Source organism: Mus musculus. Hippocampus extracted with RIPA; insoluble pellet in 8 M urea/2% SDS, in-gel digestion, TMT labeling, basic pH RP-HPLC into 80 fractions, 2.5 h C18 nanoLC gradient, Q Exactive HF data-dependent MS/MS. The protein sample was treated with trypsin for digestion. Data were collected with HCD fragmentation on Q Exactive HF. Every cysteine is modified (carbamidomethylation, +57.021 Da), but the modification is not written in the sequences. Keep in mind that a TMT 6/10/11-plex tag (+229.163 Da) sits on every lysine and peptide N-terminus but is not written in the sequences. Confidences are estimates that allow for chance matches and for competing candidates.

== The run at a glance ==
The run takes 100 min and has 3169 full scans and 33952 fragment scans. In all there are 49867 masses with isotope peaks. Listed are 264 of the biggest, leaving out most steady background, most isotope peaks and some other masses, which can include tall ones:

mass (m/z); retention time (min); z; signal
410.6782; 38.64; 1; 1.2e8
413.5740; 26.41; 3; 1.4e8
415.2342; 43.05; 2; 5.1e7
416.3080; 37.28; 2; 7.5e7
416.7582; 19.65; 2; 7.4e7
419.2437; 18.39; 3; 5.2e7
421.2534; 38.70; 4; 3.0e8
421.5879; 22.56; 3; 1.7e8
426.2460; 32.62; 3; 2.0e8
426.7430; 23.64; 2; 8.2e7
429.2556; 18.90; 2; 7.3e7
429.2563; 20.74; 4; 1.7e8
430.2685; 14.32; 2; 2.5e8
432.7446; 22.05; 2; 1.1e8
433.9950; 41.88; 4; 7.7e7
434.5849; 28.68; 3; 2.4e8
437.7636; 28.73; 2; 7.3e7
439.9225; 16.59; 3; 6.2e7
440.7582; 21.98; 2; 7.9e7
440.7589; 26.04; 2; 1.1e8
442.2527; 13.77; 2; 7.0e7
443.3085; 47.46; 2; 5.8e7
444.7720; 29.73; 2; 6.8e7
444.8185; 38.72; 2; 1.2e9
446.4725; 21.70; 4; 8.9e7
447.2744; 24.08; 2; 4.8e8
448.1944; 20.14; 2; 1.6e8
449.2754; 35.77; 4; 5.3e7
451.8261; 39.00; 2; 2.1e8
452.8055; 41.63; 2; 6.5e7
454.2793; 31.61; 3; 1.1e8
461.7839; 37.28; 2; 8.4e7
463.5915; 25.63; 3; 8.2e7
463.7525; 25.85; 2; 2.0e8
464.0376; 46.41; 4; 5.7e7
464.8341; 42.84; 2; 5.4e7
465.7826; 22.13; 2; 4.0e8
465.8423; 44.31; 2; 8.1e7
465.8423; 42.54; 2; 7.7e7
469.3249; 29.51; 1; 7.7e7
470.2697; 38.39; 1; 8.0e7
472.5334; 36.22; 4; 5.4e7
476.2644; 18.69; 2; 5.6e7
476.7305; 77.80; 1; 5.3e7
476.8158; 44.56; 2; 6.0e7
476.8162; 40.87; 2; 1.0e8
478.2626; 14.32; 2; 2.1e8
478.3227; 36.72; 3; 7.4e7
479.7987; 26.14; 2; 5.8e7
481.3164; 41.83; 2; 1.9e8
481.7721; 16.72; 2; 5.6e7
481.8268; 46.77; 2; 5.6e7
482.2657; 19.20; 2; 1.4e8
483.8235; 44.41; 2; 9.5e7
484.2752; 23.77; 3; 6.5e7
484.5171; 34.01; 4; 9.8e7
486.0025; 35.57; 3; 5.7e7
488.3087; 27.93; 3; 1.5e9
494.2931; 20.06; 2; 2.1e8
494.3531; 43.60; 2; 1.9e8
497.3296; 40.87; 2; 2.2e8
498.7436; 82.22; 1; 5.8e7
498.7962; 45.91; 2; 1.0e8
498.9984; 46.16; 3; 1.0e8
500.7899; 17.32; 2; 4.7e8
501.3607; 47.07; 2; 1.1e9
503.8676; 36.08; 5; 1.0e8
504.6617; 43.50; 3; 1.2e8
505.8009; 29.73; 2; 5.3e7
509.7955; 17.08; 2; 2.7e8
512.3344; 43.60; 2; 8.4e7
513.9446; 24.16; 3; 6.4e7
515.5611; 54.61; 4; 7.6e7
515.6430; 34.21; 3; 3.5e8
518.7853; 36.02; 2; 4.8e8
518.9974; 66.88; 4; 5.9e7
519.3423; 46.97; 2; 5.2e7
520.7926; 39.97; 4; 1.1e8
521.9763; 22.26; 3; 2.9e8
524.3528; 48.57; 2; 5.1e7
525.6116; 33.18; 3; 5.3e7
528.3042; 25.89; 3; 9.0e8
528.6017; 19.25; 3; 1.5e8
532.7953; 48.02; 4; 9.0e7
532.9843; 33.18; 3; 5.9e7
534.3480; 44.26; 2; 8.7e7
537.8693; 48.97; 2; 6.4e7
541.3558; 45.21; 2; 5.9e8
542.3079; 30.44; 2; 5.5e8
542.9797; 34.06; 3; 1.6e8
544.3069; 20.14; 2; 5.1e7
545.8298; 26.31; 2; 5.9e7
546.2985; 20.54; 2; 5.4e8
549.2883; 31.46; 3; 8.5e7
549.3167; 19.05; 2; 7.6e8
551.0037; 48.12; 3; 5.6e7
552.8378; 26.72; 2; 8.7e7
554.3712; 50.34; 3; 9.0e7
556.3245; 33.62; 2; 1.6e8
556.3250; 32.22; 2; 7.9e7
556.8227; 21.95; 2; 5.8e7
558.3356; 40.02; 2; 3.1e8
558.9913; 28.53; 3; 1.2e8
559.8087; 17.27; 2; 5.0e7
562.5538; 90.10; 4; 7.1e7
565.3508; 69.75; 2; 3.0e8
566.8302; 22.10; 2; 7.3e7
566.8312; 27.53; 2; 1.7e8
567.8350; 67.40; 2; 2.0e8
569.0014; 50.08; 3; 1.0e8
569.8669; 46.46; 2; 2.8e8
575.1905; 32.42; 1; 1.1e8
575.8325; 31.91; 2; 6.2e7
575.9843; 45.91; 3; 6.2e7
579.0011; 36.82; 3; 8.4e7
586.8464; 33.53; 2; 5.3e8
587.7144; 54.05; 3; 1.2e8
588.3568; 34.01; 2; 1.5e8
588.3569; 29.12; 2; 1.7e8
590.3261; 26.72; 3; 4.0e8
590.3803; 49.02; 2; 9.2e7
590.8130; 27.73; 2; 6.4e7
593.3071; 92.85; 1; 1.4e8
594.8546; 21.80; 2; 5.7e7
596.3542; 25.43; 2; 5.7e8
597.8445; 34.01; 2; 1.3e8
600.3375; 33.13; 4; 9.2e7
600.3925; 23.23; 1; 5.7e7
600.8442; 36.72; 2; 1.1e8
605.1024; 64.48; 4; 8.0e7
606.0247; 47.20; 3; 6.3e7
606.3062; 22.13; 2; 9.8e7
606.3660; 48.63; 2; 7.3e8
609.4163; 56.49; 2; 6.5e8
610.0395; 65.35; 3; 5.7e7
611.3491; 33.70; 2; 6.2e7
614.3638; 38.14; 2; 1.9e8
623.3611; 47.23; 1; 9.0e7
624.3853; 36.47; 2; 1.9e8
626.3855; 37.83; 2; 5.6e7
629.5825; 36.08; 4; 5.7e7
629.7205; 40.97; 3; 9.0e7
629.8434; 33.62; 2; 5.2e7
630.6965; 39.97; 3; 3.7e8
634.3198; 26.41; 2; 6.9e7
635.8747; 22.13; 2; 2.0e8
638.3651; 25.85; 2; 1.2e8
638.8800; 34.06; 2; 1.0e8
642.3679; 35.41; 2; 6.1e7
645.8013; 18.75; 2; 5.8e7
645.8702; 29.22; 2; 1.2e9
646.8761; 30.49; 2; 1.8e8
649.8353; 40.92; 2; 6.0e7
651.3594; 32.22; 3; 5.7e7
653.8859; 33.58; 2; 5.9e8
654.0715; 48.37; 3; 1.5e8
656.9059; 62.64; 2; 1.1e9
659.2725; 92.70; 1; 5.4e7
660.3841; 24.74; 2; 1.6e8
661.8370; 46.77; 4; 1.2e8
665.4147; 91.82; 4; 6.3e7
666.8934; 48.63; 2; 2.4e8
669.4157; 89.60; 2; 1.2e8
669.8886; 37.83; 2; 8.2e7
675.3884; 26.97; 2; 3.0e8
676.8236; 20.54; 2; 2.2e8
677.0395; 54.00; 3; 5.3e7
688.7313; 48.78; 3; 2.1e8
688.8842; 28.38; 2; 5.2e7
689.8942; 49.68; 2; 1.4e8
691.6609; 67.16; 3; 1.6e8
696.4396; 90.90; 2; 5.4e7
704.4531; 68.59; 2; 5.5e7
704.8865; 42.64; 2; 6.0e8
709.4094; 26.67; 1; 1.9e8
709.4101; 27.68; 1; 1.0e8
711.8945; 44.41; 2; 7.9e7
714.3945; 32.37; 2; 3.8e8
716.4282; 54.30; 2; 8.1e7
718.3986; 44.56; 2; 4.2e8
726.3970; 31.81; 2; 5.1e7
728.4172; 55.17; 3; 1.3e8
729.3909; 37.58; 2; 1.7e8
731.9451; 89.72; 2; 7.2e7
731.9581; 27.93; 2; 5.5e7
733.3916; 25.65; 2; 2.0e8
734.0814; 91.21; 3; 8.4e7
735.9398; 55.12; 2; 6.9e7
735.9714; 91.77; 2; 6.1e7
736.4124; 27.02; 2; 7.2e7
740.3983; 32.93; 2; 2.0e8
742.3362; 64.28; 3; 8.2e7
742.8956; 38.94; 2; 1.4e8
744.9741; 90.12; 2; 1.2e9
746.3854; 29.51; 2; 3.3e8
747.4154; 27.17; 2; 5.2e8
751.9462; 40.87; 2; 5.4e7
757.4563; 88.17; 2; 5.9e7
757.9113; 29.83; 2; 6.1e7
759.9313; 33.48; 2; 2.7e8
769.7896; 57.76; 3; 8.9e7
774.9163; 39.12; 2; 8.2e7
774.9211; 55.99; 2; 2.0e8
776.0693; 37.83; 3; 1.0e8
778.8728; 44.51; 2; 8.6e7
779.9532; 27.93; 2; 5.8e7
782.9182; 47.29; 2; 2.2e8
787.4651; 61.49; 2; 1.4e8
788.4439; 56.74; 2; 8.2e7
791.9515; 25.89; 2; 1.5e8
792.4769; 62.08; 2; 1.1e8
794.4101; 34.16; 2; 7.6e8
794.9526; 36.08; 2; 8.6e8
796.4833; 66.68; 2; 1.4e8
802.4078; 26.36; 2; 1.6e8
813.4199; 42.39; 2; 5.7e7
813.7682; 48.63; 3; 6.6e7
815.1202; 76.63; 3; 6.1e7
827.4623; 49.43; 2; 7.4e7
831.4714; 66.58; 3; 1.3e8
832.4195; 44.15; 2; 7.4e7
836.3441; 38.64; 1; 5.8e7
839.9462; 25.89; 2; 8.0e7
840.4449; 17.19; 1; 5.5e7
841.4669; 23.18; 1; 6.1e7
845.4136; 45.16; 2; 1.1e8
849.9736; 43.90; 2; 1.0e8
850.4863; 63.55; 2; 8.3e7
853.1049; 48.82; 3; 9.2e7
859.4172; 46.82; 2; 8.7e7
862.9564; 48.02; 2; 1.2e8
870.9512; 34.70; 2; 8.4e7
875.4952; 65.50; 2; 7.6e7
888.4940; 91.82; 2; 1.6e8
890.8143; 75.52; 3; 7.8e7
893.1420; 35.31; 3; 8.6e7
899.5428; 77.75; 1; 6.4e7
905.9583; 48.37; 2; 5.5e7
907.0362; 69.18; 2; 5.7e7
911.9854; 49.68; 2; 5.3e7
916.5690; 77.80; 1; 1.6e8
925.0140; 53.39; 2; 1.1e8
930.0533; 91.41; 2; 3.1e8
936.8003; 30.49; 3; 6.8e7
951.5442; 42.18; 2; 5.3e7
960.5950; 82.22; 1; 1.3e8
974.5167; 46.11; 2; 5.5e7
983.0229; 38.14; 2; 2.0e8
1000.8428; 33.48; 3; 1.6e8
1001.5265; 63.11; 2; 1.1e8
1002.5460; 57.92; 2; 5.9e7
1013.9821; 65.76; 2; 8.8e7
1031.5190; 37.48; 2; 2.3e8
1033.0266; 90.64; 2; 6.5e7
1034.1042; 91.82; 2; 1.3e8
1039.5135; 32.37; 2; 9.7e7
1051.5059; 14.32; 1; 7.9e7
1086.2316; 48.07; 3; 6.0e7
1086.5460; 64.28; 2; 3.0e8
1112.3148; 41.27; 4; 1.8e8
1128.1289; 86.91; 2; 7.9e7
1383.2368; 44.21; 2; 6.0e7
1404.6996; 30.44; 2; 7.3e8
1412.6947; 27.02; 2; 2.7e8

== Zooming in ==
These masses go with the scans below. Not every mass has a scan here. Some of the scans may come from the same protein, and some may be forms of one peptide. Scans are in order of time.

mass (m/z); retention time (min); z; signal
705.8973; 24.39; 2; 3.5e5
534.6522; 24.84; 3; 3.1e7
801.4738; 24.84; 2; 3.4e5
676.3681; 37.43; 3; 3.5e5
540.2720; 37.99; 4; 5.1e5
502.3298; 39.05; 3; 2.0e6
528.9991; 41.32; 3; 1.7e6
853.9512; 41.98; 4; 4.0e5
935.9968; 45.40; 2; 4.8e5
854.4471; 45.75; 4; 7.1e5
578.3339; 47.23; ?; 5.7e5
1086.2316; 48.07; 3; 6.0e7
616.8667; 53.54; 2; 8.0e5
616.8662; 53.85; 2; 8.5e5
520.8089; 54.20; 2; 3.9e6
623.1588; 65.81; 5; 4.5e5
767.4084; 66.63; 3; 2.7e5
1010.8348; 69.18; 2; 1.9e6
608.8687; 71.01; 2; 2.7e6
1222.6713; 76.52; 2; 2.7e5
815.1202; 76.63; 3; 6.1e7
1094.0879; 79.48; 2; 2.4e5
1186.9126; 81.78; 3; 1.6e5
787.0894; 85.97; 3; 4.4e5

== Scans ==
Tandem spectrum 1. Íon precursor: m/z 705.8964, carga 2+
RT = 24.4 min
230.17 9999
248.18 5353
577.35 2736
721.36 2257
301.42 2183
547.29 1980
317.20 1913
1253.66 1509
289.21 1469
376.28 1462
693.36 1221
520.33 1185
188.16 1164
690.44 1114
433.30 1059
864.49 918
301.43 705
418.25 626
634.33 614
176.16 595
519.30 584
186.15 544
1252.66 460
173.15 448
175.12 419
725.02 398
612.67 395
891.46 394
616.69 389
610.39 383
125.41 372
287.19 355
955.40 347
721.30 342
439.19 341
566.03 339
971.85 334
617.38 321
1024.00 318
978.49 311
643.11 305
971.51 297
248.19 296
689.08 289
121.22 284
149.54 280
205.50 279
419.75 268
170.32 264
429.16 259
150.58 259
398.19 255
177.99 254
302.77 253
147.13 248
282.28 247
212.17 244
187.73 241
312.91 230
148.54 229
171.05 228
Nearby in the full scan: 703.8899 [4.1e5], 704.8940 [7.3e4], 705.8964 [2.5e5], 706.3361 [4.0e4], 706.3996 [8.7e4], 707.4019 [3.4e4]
Sequences that fit:
* STESSIGSGK: confident
Source protein: Adhesion G protein-coupled receptor L3 (Adgrl3, Q80TS3)
Annotated peaks: 230.17 -> whole tag, 577.35 -> y4, 721.36 -> b5, 547.29 -> b3, 317.20 -> b1, 289.21 -> a1, 376.28 -> y1, 693.36 -> a5, 520.33 -> y3, 690.44 -> y5, 433.30 -> y2, 864.49 -> y7, 418.25 -> b2, 634.33 -> b4, 519.30 -> a3, 891.46 -> b7, 978.49 -> b8

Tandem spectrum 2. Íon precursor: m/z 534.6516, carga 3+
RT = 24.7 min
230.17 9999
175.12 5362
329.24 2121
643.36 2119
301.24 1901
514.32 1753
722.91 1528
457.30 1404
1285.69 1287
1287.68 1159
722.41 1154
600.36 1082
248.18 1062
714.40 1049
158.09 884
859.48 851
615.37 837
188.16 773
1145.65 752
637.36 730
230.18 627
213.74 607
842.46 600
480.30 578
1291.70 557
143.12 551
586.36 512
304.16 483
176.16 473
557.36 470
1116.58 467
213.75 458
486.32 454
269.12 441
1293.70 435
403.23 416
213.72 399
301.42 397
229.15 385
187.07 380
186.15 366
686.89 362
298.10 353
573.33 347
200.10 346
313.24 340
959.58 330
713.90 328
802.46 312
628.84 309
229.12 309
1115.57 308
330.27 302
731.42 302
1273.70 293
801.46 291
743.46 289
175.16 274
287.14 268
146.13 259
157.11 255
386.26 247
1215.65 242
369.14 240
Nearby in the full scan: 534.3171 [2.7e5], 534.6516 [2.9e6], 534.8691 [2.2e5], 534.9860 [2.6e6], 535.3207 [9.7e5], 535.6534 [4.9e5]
Sequences that fit:
* VQGEAQKVER: confident
Source protein: IQ motif and SEC7 domain-containing protein 2 (Iqsec2, Q5DU25) (or a close relative)
Annotated peaks: 230.17 -> whole tag, 175.12 -> y1, 329.24 -> b1, 643.36 -> b4, 301.24 -> a1, 514.32 -> b3, 457.30 -> b2, 600.36 -> b7^2, 714.40 -> b5, 158.09 -> y1-NH3, 615.37 -> a4, 1145.65 -> y8, 637.36 -> y9^2, 842.46 -> b6, 480.30 -> y6^2, 304.16 -> y2, 557.36 -> int AQK, 486.32 -> a3, 403.23 -> y3, 187.07 -> int GE, 573.33 -> y8^2, 200.10 -> int AQ, 959.58 -> y6, 628.84 -> y9-NH3^2, 229.12 -> int VE, 1273.70 -> y9, 743.46 -> y4-NH3, 287.14 -> y2-NH3, 157.11 -> y1-H2O

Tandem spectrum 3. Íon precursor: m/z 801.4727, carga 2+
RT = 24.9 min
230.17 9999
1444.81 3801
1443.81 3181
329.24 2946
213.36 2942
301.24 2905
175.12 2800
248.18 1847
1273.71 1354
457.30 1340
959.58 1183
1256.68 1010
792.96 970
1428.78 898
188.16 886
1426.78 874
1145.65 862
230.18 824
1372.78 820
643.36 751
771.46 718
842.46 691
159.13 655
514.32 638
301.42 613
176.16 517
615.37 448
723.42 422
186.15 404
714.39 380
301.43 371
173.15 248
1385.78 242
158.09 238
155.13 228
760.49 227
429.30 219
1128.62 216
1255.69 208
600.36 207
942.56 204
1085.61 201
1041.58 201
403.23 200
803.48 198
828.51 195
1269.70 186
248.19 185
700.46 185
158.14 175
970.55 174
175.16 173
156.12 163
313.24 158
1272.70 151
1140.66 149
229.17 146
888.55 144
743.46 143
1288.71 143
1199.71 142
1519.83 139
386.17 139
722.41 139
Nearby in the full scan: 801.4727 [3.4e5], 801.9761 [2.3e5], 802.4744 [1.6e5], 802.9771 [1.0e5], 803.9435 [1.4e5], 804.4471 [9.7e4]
Same neutral mass as scan 2, at another charge and at about the same time. Recurring here: scan 2's b5, b6, b7^2, y1, y3, y6, y8 and y9.
Sequences that fit:
* VQGEAQKVER: confident
Source protein: IQ motif and SEC7 domain-containing protein 2 (Iqsec2, Q5DU25) (or a close relative)
Annotated peaks: 230.17 -> whole tag, 329.24 -> b1, 301.24 -> a1, 175.12 -> y1, 1273.71 -> y9, 457.30 -> b2, 959.58 -> y6, 1256.68 -> y9-NH3, 792.96 -> p-NH3^2, 1145.65 -> y8, 643.36 -> b4, 842.46 -> b6, 514.32 -> b3, 615.37 -> a4, 714.39 -> b5, 158.09 -> y1-NH3, 760.49 -> y4, 429.30 -> a2, 1128.62 -> y8-NH3, 1255.69 -> y9-H2O, 600.36 -> b7^2, 942.56 -> y6-NH3, 403.23 -> y3, 888.55 -> y5, 743.46 -> y4-NH3, 1199.71 -> b7, 386.17 -> int QGEA

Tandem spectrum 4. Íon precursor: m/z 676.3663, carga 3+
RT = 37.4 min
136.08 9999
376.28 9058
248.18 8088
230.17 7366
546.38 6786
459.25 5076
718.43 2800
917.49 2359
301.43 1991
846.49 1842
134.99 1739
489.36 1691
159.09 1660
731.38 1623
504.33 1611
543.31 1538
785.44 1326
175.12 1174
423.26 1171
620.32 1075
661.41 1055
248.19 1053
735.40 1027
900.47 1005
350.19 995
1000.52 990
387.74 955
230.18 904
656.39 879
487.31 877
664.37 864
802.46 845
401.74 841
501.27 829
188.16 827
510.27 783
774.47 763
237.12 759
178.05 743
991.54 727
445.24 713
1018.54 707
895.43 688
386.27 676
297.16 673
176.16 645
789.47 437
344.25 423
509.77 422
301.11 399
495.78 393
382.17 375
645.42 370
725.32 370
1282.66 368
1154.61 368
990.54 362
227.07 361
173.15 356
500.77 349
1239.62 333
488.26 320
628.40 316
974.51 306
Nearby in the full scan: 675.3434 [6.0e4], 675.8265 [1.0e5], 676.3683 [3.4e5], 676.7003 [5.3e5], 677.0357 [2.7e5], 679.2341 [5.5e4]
Sequences that fit:
* RSSLEDTYGAGDGLK: confident
Source protein: IQ motif and SEC7 domain-containing protein 2 (Iqsec2, Q5DU25)
Annotated peaks: 136.08 -> Y immonium, 376.28 -> y1, 230.17 -> whole tag, 546.38 -> y3, 459.25 -> b6^2, 718.43 -> y5, 917.49 -> b6, 846.49 -> y7, 489.36 -> y2, 543.31 -> b3-NH3, 785.44 -> b5-NH3, 661.41 -> y4, 900.47 -> b6-NH3, 1000.52 -> b7-H2O, 656.39 -> b4-NH3, 802.46 -> b5, 401.74 -> b5^2, 774.47 -> a5, 991.54 -> y8-H2O, 1018.54 -> b7, 386.27 -> b1, 789.47 -> y6, 509.77 -> b7^2, 301.11 -> int GAGD, 990.54 -> a7, 500.77 -> b7-H2O^2

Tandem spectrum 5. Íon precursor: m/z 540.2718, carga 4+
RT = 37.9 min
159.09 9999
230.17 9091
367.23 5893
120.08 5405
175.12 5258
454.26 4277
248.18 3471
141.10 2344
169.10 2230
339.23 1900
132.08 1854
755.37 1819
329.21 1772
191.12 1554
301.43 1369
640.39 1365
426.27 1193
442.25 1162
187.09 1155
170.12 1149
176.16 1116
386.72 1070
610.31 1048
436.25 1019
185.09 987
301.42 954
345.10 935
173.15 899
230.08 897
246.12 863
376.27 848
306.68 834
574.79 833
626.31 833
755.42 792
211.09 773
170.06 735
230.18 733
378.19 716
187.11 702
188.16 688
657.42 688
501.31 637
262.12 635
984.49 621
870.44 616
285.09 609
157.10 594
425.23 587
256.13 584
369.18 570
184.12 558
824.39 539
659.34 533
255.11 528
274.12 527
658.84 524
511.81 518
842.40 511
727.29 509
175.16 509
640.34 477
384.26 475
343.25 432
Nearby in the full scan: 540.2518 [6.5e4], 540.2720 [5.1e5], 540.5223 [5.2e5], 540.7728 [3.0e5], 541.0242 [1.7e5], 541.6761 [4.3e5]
Sequences that fit:
* HSWDSPAFNN(+0.98)DVVQRR: probable
Source protein: IQ motif and SEC7 domain-containing protein 2 (Iqsec2, Q5DU25)
Annotated peaks: 159.09 -> W immonium, 230.17 -> whole tag, 367.23 -> b1, 120.08 -> F immonium, 175.12 -> y1, 454.26 -> b2, 141.10 -> int PA-CO, 169.10 -> int PA, 339.23 -> a1, 755.37 -> b4, 329.21 -> y5^2, 640.39 -> y5-NH3, 426.27 -> a2, 442.25 -> y3-NH3, 386.72 -> y6^2, 610.31 -> y10^2, 436.25 -> b2-H2O, 185.09 -> int SP, 345.10 -> int NN(+0.98)D, 230.08 -> int NN(+0.98), 246.12 -> int SW-CO, 574.79 -> y9^2, 755.42 -> y6-NH3, 378.19 -> b4^2, 657.42 -> y5, 262.12 -> int FN, 984.49 -> y8-NH3, 870.44 -> y7-NH3, 157.10 -> int SP-CO, 256.13 -> int SPA, 369.18 -> b4-H2O^2, 184.12 -> b1^2, 824.39 -> b5-H2O, 659.34 -> y11^2 M+1, 274.12 -> int SW, 658.84 -> y11^2, 842.40 -> b5, 640.34 -> b3

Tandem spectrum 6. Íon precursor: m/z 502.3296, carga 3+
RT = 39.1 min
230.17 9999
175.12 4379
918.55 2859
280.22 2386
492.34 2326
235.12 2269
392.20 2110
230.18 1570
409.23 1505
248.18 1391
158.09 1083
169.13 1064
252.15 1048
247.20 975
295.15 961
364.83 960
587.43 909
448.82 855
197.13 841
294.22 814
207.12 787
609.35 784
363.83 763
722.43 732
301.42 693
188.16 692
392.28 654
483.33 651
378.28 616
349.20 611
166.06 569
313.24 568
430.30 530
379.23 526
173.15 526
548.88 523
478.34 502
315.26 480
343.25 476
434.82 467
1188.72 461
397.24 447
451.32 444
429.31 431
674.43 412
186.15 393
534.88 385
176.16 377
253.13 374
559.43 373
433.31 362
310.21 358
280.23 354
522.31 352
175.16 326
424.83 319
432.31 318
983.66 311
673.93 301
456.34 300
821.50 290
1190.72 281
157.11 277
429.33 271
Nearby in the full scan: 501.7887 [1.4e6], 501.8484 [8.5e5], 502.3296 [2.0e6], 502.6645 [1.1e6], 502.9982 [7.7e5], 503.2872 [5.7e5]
Sequences that fit:
* KPVLSLPHR: confident
Source protein: IQ motif and SEC7 domain-containing protein 2 (Iqsec2, Q5DU25)
Annotated peaks: 230.17 -> whole tag, 175.12 -> y1, 918.55 -> y8, 492.34 -> b5^2, 392.20 -> y3-NH3, 409.23 -> y3, 158.09 -> y1-NH3, 295.15 -> y2-NH3, 587.43 -> b1, 448.82 -> b4^2, 294.22 -> b1^2, 609.35 -> y5, 722.43 -> y6, 392.28 -> b3^2, 483.33 -> b5-H2O^2, 548.88 -> b6^2, 397.24 -> int PVLS, 559.43 -> a1, 310.21 -> int PVL, 522.31 -> y4, 983.66 -> b5, 821.50 -> y7, 157.11 -> y1-H2O

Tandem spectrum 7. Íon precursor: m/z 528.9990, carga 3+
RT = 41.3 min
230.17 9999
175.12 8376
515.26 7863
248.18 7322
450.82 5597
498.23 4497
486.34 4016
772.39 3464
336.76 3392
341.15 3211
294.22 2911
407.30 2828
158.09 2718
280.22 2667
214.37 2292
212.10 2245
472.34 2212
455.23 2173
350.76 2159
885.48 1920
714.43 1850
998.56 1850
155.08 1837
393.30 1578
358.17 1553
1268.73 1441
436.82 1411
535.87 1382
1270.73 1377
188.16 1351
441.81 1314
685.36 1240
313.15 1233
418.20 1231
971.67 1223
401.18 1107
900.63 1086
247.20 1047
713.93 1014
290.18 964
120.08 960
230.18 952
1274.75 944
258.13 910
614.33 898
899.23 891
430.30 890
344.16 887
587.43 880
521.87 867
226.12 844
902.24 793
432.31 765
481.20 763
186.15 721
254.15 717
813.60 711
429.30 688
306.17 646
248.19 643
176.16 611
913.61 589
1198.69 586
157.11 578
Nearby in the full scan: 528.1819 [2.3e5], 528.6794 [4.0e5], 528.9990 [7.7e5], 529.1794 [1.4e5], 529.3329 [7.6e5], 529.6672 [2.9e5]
Sequences that fit:
* KILVTYSFR: probable
Source protein: IQ motif and SEC7 domain-containing protein 2 (Iqsec2, Q5DU25)
Annotated peaks: 230.17 -> whole tag, 175.12 -> y1, 772.39 -> y6, 294.22 -> b1^2, 407.30 -> b3^2, 158.09 -> y1-NH3, 350.76 -> b2^2, 885.48 -> y7, 998.56 -> y8, 120.08 -> F immonium, 587.43 -> b1, 813.60 -> b3, 157.11 -> y1-H2O

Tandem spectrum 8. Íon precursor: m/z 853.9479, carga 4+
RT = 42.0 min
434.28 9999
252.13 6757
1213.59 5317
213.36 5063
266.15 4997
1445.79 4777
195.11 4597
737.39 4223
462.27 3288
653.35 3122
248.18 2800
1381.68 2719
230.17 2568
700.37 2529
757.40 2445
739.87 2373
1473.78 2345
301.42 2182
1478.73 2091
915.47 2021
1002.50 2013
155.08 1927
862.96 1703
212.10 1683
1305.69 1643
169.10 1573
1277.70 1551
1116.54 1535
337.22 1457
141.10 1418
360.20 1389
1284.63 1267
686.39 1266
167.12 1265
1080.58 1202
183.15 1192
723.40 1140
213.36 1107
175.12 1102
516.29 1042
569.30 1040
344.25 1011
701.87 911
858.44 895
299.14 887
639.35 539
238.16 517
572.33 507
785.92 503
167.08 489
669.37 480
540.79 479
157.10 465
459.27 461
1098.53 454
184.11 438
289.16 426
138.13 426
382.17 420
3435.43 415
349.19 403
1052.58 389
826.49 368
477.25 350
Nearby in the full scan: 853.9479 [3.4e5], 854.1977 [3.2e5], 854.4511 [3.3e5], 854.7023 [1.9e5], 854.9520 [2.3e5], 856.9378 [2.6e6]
Sequences that fit:
* RHYPAPEGPAPAPPGPLPPAPNSGTGPSGVAGGR: confident
Source protein: IQ motif and SEC7 domain-containing protein 2 (Iqsec2, Q5DU25)
Annotated peaks: 252.13 -> int PPG, 1213.59 -> y14, 266.15 -> int PAP, 1445.79 -> a12, 195.11 -> int PP, 737.39 -> b12^2, 462.27 -> int PPGPL, 653.35 -> b10^2, 1381.68 -> y16, 230.17 -> whole tag, 700.37 -> y8, 757.40 -> y9, 739.87 -> y17^2, 1473.78 -> b12, 1478.73 -> y17, 915.47 -> y11, 1002.50 -> y12, 155.08 -> int GP, 862.96 -> b15^2, 212.10 -> int PN, 1305.69 -> b10, 169.10 -> int PA, 1277.70 -> a10, 1116.54 -> y13, 141.10 -> int PA-CO, 360.20 -> y4, 1284.63 -> y15, 686.39 -> b3, 167.12 -> int PP-CO, 1080.58 -> b7, 175.12 -> y1, 516.29 -> y6, 569.30 -> b8^2, 701.87 -> b11^2, 858.44 -> y10, 299.14 -> int PNS, 785.92 -> b13^2, 669.37 -> b3-NH3, 540.79 -> b7^2, 157.10 -> int GV, 459.27 -> y5, 1098.53 -> y13-H2O, 184.11 -> int PN-CO, 289.16 -> y3, 349.19 -> int PPGP, 1052.58 -> a7, 477.25 -> int PPAPN

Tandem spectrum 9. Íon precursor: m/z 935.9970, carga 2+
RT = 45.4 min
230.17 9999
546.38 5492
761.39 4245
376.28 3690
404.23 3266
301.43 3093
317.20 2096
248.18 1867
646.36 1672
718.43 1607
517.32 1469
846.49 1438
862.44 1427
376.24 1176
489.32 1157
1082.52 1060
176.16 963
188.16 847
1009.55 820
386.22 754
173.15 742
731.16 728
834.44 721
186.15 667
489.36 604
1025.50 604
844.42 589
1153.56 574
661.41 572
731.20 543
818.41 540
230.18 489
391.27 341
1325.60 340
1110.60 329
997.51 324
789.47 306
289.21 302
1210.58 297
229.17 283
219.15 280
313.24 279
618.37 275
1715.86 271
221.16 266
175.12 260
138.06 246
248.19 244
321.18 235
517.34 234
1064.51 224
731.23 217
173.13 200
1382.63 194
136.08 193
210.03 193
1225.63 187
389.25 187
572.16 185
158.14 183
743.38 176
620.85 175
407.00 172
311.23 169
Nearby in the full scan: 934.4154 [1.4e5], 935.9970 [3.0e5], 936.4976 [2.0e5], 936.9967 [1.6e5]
Compared with scan 4, the neutral mass is about 156.10 Da lighter. The peaks in common include that scan's y1, y2, y3, y4, y5, y6 and y7. Shifted by that mass: that scan's b5 to 646.36 (b4 here), b6 to 761.39 (b5 here), b7 to 862.44 (b6 here).
Sequences that fit:
* SSLEDTYGAGDGLK: confident
Source protein: IQ motif and SEC7 domain-containing protein 2 (Iqsec2, Q5DU25)
Annotated peaks: 230.17 -> whole tag, 546.38 -> y3, 761.39 -> b5, 376.28 -> y1, 404.23 -> b2, 317.20 -> b1, 646.36 -> b4, 718.43 -> y5, 517.32 -> b3, 846.49 -> y7, 862.44 -> b6, 376.24 -> a2, 489.32 -> a3, 1082.52 -> b8, 1009.55 -> y8, 386.22 -> b2-H2O, 834.44 -> a6, 489.36 -> y2, 1025.50 -> b7, 844.42 -> b6-H2O, 1153.56 -> b9, 661.41 -> y4, 1325.60 -> b11, 1110.60 -> y9, 997.51 -> a7, 789.47 -> y6, 289.21 -> a1, 1210.58 -> b10, 618.37 -> a4, 1064.51 -> b8-H2O, 1382.63 -> b12, 136.08 -> Y immonium, 1225.63 -> y10, 743.38 -> b5-H2O

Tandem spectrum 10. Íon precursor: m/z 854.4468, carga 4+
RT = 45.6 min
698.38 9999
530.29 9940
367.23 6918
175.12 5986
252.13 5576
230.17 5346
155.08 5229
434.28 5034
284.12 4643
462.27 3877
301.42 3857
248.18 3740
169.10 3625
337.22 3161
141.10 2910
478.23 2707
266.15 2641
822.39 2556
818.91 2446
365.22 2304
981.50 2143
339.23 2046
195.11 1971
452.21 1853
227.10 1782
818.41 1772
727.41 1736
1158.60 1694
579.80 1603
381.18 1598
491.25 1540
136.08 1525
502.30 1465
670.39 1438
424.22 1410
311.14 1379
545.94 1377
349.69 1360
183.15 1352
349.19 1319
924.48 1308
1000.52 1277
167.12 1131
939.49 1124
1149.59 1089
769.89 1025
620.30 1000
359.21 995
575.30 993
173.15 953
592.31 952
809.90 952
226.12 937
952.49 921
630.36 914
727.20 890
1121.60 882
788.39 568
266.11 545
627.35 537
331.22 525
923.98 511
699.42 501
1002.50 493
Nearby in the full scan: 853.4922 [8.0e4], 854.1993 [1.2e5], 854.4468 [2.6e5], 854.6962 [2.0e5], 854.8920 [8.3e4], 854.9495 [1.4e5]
Sequences that fit:
* HYPAPEGPAPAPPGPLPPAPN(+0.98)SGTGPSGVAGGRR selected as M+1: probable
Source protein: IQ motif and SEC7 domain-containing protein 2 (Iqsec2, Q5DU25)
Annotated peaks: 698.38 -> b4, 530.29 -> b2, 367.23 -> b1, 175.12 -> y1, 252.13 -> int PPG, 230.17 -> whole tag, 284.12 -> int PEG, 462.27 -> int PPGPL, 478.23 -> int PPAPN(+0.98), 266.15 -> int PAP, 818.91 -> y18^2 M+1, 365.22 -> int PGPL, 981.50 -> b7, 339.23 -> a1, 452.21 -> int PAPEG, 818.41 -> y18^2, 1158.60 -> y13, 579.80 -> y13^2, 381.18 -> int PEGP, 491.25 -> b7^2, 136.08 -> Y immonium, 502.30 -> a2, 670.39 -> a4, 545.94 -> y18^3, 349.69 -> b4^2, 349.19 -> int PPGP, 924.48 -> b6, 1000.52 -> y22^2, 1149.59 -> b9, 769.89 -> y17^2, 575.30 -> b9^2, 809.90 -> y18-NH3^2, 226.12 -> int GPA, 1121.60 -> a9, 266.11 -> int PEG-H2O, 627.35 -> b3, 331.22 -> y2

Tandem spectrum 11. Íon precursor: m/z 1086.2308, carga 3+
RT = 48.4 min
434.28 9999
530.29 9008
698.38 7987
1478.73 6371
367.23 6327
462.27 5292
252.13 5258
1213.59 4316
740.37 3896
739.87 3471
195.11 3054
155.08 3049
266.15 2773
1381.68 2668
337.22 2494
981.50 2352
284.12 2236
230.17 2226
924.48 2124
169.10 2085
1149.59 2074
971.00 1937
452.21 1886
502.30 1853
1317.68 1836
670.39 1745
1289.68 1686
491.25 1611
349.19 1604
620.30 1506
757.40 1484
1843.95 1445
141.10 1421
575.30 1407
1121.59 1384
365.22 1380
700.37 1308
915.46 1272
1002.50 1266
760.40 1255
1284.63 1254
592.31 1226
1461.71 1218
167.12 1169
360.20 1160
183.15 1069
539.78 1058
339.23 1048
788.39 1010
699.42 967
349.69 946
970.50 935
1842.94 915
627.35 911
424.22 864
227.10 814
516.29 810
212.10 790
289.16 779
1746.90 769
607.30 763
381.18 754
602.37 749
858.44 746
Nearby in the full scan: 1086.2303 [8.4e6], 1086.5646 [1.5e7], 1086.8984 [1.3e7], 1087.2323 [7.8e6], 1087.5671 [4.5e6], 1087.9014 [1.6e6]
Compared with scan 8, this peptide measures about 156.09 Da lighter. Shared peaks include that scan's y10, y11, y12, y14, y15, y16, y17 and y17^2. Shifted by that mass, divided by the ion's charge: scan 8's b3 to 530.29 (b2 here), b7 to 924.48 (b6 here), b8^2 to 491.25 (b7^2 here), b10 to 1149.59 (b9 here), b10^2 to 575.30 (b9^2 here).
Sequences that fit:
* HYPAPEGPAPAPPGPLPPAPNSGTGPSGVAGGR: confident
Source protein: IQ motif and SEC7 domain-containing protein 2 (Iqsec2, Q5DU25)
Annotated peaks: 530.29 -> b2, 698.38 -> b4, 1478.73 -> y17, 367.23 -> b1, 462.27 -> int PPGPL, 252.13 -> int PPG, 1213.59 -> y14, 740.37 -> y9-NH3, 739.87 -> y17^2, 195.11 -> int PP, 155.08 -> int GP, 266.15 -> int PAP, 1381.68 -> y16, 981.50 -> b7, 284.12 -> int PEG, 230.17 -> whole tag, 924.48 -> b6, 169.10 -> int PA, 1149.59 -> b9, 971.00 -> y22^2 M+1, 452.21 -> int PAPEG, 502.30 -> a2, 1317.68 -> b11, 670.39 -> a4, 1289.68 -> a11, 491.25 -> b7^2, 349.19 -> int PPGP, 757.40 -> y9, 1843.95 -> y21 M+1, 141.10 -> int PA-CO, 575.30 -> b9^2, 1121.59 -> a9, 365.22 -> int PGPL, 700.37 -> y8, 915.46 -> y11, 1002.50 -> y12, 1284.63 -> y15, 1461.71 -> y17-NH3, 167.12 -> int PP-CO, 360.20 -> y4, 539.78 -> b8^2, 339.23 -> a1, 349.69 -> b4^2, 970.50 -> y22^2, 1842.94 -> y21, 627.35 -> b3, 227.10 -> int PE, 516.29 -> y6, 212.10 -> int PN, 289.16 -> y3, 607.30 -> y14^2, 381.18 -> int PEGP, 858.44 -> y10

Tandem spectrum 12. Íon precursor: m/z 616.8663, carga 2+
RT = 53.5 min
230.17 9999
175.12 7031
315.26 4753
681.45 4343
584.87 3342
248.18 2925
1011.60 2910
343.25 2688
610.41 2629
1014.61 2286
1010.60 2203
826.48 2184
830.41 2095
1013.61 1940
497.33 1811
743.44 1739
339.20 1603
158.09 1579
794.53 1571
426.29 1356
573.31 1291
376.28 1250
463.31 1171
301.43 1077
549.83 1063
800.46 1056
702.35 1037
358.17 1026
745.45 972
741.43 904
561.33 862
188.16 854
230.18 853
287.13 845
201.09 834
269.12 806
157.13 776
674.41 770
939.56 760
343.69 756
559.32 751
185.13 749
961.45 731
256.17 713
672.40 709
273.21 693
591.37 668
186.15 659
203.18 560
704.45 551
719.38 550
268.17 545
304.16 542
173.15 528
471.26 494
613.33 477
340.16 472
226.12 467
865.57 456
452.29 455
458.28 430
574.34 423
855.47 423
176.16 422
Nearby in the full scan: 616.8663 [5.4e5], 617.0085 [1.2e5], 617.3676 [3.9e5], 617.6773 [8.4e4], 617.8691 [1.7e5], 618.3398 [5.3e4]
Sequences that fit:
* LM(+15.99)ALALAER: confident
Source protein: Rho GTPase-activating protein 33 (Arhgap33, Q80YF9)
Annotated peaks: 230.17 -> whole tag, 175.12 -> y1, 315.26 -> a1, 681.45 -> b5-CH4SO, 584.87 -> p-CH4SO^2, 343.25 -> b1, 610.41 -> b4-CH4SO, 826.48 -> y8-CH4SO, 497.33 -> b3-CH4SO, 743.44 -> y7, 158.09 -> y1-NH3, 794.53 -> b6-CH4SO, 426.29 -> b2-CH4SO, 358.17 -> y3-NH3, 745.45 -> b5, 561.33 -> b3, 287.13 -> y2-NH3, 674.41 -> b4, 559.32 -> y5, 256.17 -> int ALA, 672.40 -> y6, 304.16 -> y2, 471.26 -> y4-NH3, 865.57 -> b7-CH4SO
Likely also present: EVDEQMLAIQSK [z=3] - 376.28 -> y1, 458.28 -> b2, 463.31 -> y2, 573.31 -> b3, 591.37 -> y3, 702.35 -> b4, 704.45 -> y4, 830.41 -> b5, 961.45 -> b6

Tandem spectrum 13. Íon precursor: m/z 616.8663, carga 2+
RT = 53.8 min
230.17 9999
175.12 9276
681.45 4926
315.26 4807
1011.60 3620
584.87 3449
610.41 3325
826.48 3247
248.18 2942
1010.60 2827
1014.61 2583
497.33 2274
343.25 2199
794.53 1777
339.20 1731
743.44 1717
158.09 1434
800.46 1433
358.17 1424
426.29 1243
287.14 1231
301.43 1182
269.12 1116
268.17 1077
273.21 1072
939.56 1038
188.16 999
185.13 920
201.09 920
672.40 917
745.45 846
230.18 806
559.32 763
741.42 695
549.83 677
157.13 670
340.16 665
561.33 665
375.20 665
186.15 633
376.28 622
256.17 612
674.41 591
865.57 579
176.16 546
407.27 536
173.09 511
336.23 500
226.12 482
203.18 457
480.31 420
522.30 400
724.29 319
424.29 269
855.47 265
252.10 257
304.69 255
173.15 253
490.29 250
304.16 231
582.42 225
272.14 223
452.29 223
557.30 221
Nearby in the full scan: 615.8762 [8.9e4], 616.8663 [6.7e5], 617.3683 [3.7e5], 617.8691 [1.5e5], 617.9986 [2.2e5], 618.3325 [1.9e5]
The same precursor as scan 12 and at about the same time. Shared peaks include that scan's b3, b4, b5, y1, y2, y5, y6 and y7.
Sequences that fit:
* LM(+15.99)ALALAER: confident
Source protein: Rho GTPase-activating protein 33 (Arhgap33, Q80YF9)
Annotated peaks: 230.17 -> whole tag, 175.12 -> y1, 681.45 -> b5-CH4SO, 315.26 -> a1, 584.87 -> p-CH4SO^2, 610.41 -> b4-CH4SO, 826.48 -> y8-CH4SO, 497.33 -> b3-CH4SO, 343.25 -> b1, 794.53 -> b6-CH4SO, 743.44 -> y7, 158.09 -> y1-NH3, 358.17 -> y3-NH3, 426.29 -> b2-CH4SO, 287.14 -> y2-NH3, 672.40 -> y6, 745.45 -> b5, 559.32 -> y5, 561.33 -> b3, 375.20 -> y3, 256.17 -> int ALA, 674.41 -> b4, 865.57 -> b7-CH4SO, 490.29 -> b2, 304.16 -> y2

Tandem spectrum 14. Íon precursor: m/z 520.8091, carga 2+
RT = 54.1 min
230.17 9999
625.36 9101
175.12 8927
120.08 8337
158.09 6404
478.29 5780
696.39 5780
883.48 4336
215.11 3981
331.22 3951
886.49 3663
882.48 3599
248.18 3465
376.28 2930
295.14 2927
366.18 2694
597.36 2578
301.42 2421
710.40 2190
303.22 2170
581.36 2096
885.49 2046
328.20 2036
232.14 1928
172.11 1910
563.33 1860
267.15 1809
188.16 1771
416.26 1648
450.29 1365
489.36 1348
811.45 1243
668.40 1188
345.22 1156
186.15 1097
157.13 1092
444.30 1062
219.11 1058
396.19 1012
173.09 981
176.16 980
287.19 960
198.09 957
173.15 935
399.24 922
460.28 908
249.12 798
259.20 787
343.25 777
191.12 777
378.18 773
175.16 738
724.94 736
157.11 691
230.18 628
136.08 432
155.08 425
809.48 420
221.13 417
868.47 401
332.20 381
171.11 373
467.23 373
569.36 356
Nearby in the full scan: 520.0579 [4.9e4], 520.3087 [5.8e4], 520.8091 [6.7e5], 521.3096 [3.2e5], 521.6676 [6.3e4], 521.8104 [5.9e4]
Sequences that fit:
* TFFALGR: confident
Source protein: Rho GTPase-activating protein 33 (Arhgap33, Q80YF9)
Annotated peaks: 230.17 -> whole tag, 625.36 -> b3, 175.12 -> y1, 120.08 -> F immonium, 158.09 -> y1-NH3, 478.29 -> b2, 696.39 -> b4, 215.11 -> y2-NH3, 331.22 -> b1, 295.14 -> int FF, 366.18 -> int FFA, 597.36 -> a3, 710.40 -> y6, 303.22 -> a1, 328.20 -> y3-NH3, 232.14 -> y2, 563.33 -> y5, 267.15 -> int FF-CO, 416.26 -> y4, 450.29 -> a2, 668.40 -> a4, 345.22 -> y3, 219.11 -> int FA, 399.24 -> y4-NH3, 460.28 -> b2-H2O, 191.12 -> int FA-CO, 157.11 -> y1-H2O, 809.48 -> b5, 332.20 -> int FAL, 171.11 -> int LG

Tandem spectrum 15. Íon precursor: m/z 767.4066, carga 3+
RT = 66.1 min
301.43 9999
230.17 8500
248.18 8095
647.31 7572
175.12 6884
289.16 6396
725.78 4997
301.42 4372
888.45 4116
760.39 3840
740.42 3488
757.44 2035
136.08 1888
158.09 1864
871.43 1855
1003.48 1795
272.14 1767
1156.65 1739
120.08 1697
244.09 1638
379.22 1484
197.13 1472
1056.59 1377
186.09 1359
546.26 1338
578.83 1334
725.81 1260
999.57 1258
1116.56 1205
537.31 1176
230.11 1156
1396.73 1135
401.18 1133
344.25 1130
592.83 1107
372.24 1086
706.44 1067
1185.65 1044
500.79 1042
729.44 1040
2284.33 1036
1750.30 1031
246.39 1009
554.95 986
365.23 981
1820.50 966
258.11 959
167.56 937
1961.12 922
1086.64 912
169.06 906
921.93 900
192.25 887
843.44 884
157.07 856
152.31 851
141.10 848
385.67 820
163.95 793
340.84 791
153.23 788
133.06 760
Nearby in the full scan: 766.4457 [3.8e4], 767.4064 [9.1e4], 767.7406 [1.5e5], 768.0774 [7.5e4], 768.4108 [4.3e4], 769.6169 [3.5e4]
Sequences that fit:
* RIEELEGQLDQLTQENR: confident
Source protein: IQ motif and SEC7 domain-containing protein 2 (Iqsec2, Q5DU25)
Annotated peaks: 230.17 -> whole tag, 647.31 -> y5, 175.12 -> y1, 289.16 -> y2, 888.45 -> y7, 760.39 -> y6, 740.42 -> b4-NH3, 757.44 -> b4, 158.09 -> y1-NH3, 871.43 -> y7-NH3, 1003.48 -> y8, 272.14 -> y2-NH3, 379.22 -> b4^2, 1056.59 -> b7, 546.26 -> y4, 999.57 -> b6, 1116.56 -> y9, 401.18 -> y3-NH3, 592.83 -> b8^2, 729.44 -> a4

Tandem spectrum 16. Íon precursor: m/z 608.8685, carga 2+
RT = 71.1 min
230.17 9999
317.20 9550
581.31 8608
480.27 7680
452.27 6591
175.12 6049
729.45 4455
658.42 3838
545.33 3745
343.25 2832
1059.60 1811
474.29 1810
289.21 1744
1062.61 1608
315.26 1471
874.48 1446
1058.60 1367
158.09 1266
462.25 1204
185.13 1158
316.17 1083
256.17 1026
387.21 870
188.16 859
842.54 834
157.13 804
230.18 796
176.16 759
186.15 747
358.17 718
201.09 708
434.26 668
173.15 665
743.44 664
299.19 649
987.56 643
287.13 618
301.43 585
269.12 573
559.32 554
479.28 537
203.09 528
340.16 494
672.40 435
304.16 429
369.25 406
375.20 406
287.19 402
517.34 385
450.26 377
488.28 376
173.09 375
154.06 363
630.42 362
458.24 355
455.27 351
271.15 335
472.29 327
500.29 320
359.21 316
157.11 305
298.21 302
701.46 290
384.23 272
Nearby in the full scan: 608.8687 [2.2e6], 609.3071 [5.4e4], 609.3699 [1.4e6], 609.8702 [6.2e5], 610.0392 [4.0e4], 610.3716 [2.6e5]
Against scan 12, the neutral mass is about 16.00 Da lighter. The peaks in common include scan 12's b1, y1, y2, y5, y6 and y7. Shifted by that mass: scan 12's b3 to 545.33, b4 to 658.42, b5 to 729.45.
Sequences that fit:
* LMALALAER: confident
Source protein: Rho GTPase-activating protein 33 (Arhgap33, Q80YF9)
Annotated peaks: 230.17 -> whole tag, 175.12 -> y1, 729.45 -> b5, 658.42 -> b4, 545.33 -> b3, 343.25 -> b1, 474.29 -> b2, 315.26 -> a1, 874.48 -> y8, 158.09 -> y1-NH3, 316.17 -> int MAL, 256.17 -> int ALA, 387.21 -> int MALA, 842.54 -> b6, 358.17 -> y3-NH3, 743.44 -> y7, 287.13 -> y2-NH3, 559.32 -> y5, 672.40 -> y6, 304.16 -> y2, 369.25 -> int ALAL, 375.20 -> y3, 517.34 -> a3, 488.28 -> y4, 630.42 -> a4, 157.11 -> y1-H2O, 298.21 -> int LAL, 701.46 -> a5

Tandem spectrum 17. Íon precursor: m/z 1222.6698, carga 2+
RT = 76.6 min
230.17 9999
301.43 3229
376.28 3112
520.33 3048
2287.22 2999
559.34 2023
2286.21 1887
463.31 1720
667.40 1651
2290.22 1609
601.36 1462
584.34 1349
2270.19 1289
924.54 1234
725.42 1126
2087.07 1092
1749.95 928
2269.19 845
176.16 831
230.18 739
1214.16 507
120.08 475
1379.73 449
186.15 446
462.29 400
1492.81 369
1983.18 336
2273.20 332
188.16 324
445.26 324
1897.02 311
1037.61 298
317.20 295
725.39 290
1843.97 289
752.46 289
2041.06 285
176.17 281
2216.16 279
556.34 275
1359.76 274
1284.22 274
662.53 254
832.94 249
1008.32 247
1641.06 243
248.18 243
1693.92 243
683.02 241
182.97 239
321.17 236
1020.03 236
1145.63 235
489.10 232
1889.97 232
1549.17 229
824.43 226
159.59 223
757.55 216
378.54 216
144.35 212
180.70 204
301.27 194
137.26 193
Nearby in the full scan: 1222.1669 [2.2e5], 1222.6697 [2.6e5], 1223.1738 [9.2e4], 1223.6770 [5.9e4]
Sequences that fit:
* SQRPVSN(+0.98)SSSFLGSLFGSK: likely
* SQRPVSNSSSFLGSLFGSK selected as M+1: unlikely
Source protein: IQ motif and SEC7 domain-containing protein 2 (Iqsec2, Q5DU25), if the peptide is right
Annotated peaks for the first candidate: 230.17 -> whole tag, 376.28 -> y1, 520.33 -> y3, 463.31 -> y2, 667.40 -> y4, 601.36 -> b3, 584.34 -> b3-NH3, 924.54 -> y7, 1214.16 -> p-NH3^2, 120.08 -> F immonium, 445.26 -> b2, 1037.61 -> y8, 317.20 -> b1, 1843.97 -> y16, 824.43 -> y14^2

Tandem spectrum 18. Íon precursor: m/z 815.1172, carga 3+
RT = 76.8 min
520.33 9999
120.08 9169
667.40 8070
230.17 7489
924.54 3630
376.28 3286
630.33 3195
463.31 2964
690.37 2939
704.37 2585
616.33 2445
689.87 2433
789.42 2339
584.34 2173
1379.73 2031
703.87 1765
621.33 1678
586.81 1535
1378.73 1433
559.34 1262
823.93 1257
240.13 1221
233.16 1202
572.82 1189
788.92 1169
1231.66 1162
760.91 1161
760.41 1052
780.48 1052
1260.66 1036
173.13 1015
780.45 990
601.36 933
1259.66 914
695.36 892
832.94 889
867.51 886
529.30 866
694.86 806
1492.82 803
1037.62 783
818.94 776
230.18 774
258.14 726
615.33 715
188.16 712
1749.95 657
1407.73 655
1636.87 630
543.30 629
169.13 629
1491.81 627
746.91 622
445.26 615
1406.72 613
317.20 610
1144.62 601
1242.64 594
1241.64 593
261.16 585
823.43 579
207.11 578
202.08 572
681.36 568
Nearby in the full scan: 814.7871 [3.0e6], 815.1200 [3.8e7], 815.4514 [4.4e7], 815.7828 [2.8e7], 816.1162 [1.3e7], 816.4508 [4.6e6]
Sequences that fit:
* SQRPVSNSSSFLGSLFGSK: confident
Source protein: IQ motif and SEC7 domain-containing protein 2 (Iqsec2, Q5DU25)
Annotated peaks: 520.33 -> y3, 120.08 -> F immonium, 667.40 -> y4, 230.17 -> whole tag, 924.54 -> y7, 376.28 -> y1, 630.33 -> b10^2, 463.31 -> y2, 704.37 -> b11^2 M+1, 584.34 -> b3-NH3, 1379.73 -> a11 M+1, 703.87 -> b11^2, 621.33 -> b10-H2O^2, 586.81 -> b9^2, 1378.73 -> a11, 823.93 -> y14^2, 240.13 -> int LGS-H2O, 233.16 -> int FL-CO, 788.92 -> b13^2, 1231.66 -> a10, 760.91 -> b12^2 M+1, 760.41 -> b12^2, 780.48 -> y5, 1260.66 -> b10 M+1, 780.45 -> b5-NH3, 601.36 -> b3, 1259.66 -> b10, 695.36 -> b11-H2O^2 M+1, 867.51 -> y6, 694.86 -> b11-H2O^2, 1037.62 -> y8, 258.14 -> int LGS, 1407.73 -> b11 M+1, 543.30 -> b8^2, 445.26 -> b2, 1406.72 -> b11, 317.20 -> b1, 1242.64 -> b10-NH3, 1241.64 -> b10-H2O, 261.16 -> int FL, 823.43 -> b14-H2O^2, 202.08 -> int SN

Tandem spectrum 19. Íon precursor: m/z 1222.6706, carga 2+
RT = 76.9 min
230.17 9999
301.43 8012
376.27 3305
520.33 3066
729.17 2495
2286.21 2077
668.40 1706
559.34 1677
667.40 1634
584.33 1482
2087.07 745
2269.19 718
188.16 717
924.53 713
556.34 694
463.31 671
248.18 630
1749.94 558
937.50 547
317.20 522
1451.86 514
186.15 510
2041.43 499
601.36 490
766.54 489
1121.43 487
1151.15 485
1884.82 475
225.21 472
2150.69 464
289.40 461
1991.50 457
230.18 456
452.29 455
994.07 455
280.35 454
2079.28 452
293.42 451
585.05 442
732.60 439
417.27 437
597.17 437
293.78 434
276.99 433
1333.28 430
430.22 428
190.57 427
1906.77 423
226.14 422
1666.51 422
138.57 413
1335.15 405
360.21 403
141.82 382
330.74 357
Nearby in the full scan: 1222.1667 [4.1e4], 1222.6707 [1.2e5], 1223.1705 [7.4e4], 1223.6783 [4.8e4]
Sequences that fit:
* SQRPVSNSSSFLGSLFGSK selected as M+1: likely
* SQRPVSN(+0.98)SSSFLGSLFGSK: unlikely
Source protein: IQ motif and SEC7 domain-containing protein 2 (Iqsec2, Q5DU25)
Annotated peaks for the first candidate: 230.17 -> whole tag, 376.27 -> y1, 520.33 -> y3, 668.40 -> y4 M+1, 667.40 -> y4, 584.33 -> b3-NH3, 924.53 -> y7, 463.31 -> y2, 317.20 -> b1, 601.36 -> b3, 417.27 -> a2

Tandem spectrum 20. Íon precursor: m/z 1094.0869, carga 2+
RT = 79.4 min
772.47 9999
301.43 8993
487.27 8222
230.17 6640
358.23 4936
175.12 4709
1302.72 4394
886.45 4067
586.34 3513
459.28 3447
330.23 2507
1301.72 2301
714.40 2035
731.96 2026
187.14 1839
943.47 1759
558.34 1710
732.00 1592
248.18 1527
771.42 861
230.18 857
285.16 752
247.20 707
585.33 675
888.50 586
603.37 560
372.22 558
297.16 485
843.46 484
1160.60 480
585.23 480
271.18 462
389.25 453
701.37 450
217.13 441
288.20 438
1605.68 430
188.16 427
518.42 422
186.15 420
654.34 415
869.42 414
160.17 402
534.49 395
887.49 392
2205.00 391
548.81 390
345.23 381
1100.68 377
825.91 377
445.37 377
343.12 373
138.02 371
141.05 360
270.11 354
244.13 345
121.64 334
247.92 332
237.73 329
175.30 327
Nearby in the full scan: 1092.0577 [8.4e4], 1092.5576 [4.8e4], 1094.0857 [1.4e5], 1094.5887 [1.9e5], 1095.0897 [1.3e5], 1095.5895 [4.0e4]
Sequences that fit:
* QEVQGDGPFLDGINVTIR: confident
Source protein: Ubiquitin-protein ligase E3C (Ube3c, Q80U95)
Annotated peaks: 772.47 -> y7, 487.27 -> b2, 230.17 -> whole tag, 358.23 -> b1, 175.12 -> y1, 886.45 -> b6, 586.34 -> b3, 459.28 -> a2, 330.23 -> a1, 1301.72 -> y12, 714.40 -> b4, 943.47 -> b7, 558.34 -> a3, 771.42 -> b5, 285.16 -> int VQG, 585.33 -> y5-NH3, 372.22 -> y3-NH3, 271.18 -> y2-NH3, 389.25 -> y3, 288.20 -> y2, 869.42 -> b6-NH3, 887.49 -> y8, 270.11 -> int DGP

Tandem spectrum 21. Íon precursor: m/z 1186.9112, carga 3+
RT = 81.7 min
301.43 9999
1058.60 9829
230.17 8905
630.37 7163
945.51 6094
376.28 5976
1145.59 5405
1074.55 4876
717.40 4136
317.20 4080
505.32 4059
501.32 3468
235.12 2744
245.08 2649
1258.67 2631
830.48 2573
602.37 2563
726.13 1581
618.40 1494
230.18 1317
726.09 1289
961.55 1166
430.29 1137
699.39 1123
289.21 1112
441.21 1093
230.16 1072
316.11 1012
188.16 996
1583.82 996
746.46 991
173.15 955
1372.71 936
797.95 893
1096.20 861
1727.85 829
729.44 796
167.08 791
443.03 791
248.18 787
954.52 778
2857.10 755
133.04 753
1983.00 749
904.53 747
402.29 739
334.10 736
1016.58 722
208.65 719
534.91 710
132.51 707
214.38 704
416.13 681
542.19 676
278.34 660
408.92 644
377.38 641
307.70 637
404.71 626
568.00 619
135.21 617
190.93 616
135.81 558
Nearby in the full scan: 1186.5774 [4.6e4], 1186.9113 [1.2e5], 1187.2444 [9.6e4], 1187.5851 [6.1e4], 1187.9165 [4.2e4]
Sequences that fit:
* SLAESIDEALNCHPSGPM(+15.99)SEEPGSAQLEK selected as M+1: likely
* SLAESIDEALNCHP(+15.99)SGPMSEEPGSAQLEK selected as M+1: unlikely
* SLAESIDEALNCHPSGP(+15.99)MSEEPGSAQLEK selected as M+1: unlikely
Source protein: IQ motif and SEC7 domain-containing protein 2 (Iqsec2, Q5DU25)
Annotated peaks for the first candidate: 1058.60 -> y8, 230.17 -> whole tag, 630.37 -> b4, 945.51 -> b7, 376.28 -> y1, 1145.59 -> b9, 1074.55 -> b8, 717.40 -> b5, 317.20 -> b1, 505.32 -> y2, 501.32 -> b3, 235.12 -> int HP, 245.08 -> int DE, 1258.67 -> b10, 830.48 -> b6, 602.37 -> a4, 618.40 -> y3, 961.55 -> y7, 430.29 -> b2, 699.39 -> b5-H2O, 289.21 -> a1, 441.21 -> int PGSAQ, 316.11 -> int DEA, 1583.82 -> y13-CH4SO, 746.46 -> y4, 1372.71 -> b11, 729.44 -> y4-NH3, 133.04 -> C(cam) immonium, 904.53 -> y6, 402.29 -> a2

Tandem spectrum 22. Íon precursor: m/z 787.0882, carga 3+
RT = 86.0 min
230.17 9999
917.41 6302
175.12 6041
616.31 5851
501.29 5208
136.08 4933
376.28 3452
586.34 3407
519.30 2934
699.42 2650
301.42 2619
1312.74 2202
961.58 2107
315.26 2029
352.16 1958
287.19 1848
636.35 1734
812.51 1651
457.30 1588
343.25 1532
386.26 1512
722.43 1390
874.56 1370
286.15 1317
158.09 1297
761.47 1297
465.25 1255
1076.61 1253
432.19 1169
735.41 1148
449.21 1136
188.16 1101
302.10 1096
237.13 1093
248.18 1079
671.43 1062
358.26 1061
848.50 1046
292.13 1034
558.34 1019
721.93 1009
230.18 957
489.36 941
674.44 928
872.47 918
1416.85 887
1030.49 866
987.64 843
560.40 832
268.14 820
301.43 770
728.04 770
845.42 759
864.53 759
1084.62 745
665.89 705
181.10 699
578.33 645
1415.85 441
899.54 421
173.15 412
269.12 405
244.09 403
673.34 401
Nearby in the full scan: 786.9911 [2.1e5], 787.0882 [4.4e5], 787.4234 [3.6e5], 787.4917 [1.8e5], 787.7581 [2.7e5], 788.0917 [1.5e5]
Sequences that fit:
* GVDN(+0.98)GEDIPRDLLVGIYQR: confident
Source protein: IQ motif and SEC7 domain-containing protein 2 (Iqsec2, Q5DU25)
Annotated peaks: 230.17 -> whole tag, 917.41 -> b7, 175.12 -> y1, 616.31 -> b4, 501.29 -> b3, 136.08 -> Y immonium, 1312.74 -> y11-NH3, 961.58 -> y8, 287.19 -> b1, 636.35 -> y5, 386.26 -> b2, 722.43 -> y12^2 M+1, 286.15 -> y2-NH3, 158.09 -> y1-NH3, 1076.61 -> y9, 735.41 -> y6, 449.21 -> y3-NH3, 302.10 -> int N(+0.98)GE, 358.26 -> a2, 848.50 -> y7, 292.13 -> int YQ, 721.93 -> y12^2, 872.47 -> y15^2, 1030.49 -> b8, 673.34 -> b5

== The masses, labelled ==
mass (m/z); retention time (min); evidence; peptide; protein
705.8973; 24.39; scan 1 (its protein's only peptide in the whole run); STESSIGSGK; Adgrl3 (rests on one peptide)
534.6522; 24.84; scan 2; VQGEAQKVER; Iqsec2 (or a close relative)
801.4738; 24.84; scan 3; VQGEAQKVER; Iqsec2 (or a close relative)
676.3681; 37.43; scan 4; RSSLEDTYGAGDGLK; Iqsec2
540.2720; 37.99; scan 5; HSWDSPAFNN(+0.98)DVVQRR; Iqsec2
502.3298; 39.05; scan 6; KPVLSLPHR; Iqsec2
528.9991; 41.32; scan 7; KILVTYSFR; Iqsec2
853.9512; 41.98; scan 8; RHYPAPEGPAPAPPGPLPPAPNSGTGPSGVAGGR; Iqsec2
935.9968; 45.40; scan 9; SSLEDTYGAGDGLK; Iqsec2
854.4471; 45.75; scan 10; HYPAPEGPAPAPPGPLPPAPN(+0.98)SGTGPSGVAGGRR selected as M+1; Iqsec2
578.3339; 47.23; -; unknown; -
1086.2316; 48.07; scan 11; HYPAPEGPAPAPPGPLPPAPNSGTGPSGVAGGR; Iqsec2
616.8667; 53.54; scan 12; LM(+15.99)ALALAER; Arhgap33
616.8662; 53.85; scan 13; LM(+15.99)ALALAER; Arhgap33
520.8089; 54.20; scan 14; TFFALGR; Arhgap33
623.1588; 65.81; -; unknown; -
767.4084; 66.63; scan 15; RIEELEGQLDQLTQENR; Iqsec2
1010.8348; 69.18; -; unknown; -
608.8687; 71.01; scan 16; LMALALAER; Arhgap33
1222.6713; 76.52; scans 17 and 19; SQRPVSNSSSFLGSLFGSK selected as M+1 (uncertain); Iqsec2
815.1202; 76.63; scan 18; SQRPVSNSSSFLGSLFGSK; Iqsec2
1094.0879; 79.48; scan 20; QEVQGDGPFLDGINVTIR; Ube3c
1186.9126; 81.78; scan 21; SLAESIDEALNCHPSGPM(+15.99)SEEPGSAQLEK selected as M+1 (site uncertain); Iqsec2
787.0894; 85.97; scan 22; GVDN(+0.98)GEDIPRDLLVGIYQR; Iqsec2

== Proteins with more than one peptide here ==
- Scans 2, 3, 4, 5, 6, 7, 8, 9, 10, 11, 15, 18, 19, 21 and 22: 13 peptides of IQ motif and SEC7 domain-containing protein 2 (Iqsec2, Q5DU25). These scans cover residues 43-59, 460-488, 636-670, 730-745, 836-845, 907-925, 952-960, 1004-1012, 1112-1126 and 1184-1202 of its 1478 residues. 1 of the peptides could also come from a close relative. Scan 17 may belong here too.
- Scans 12, 13, 14 and 16: 2 peptides of Rho GTPase-activating protein 33 (Arhgap33, Q80YF9). These scans cover residues 617-623 and 919-927 of its 1305 residues.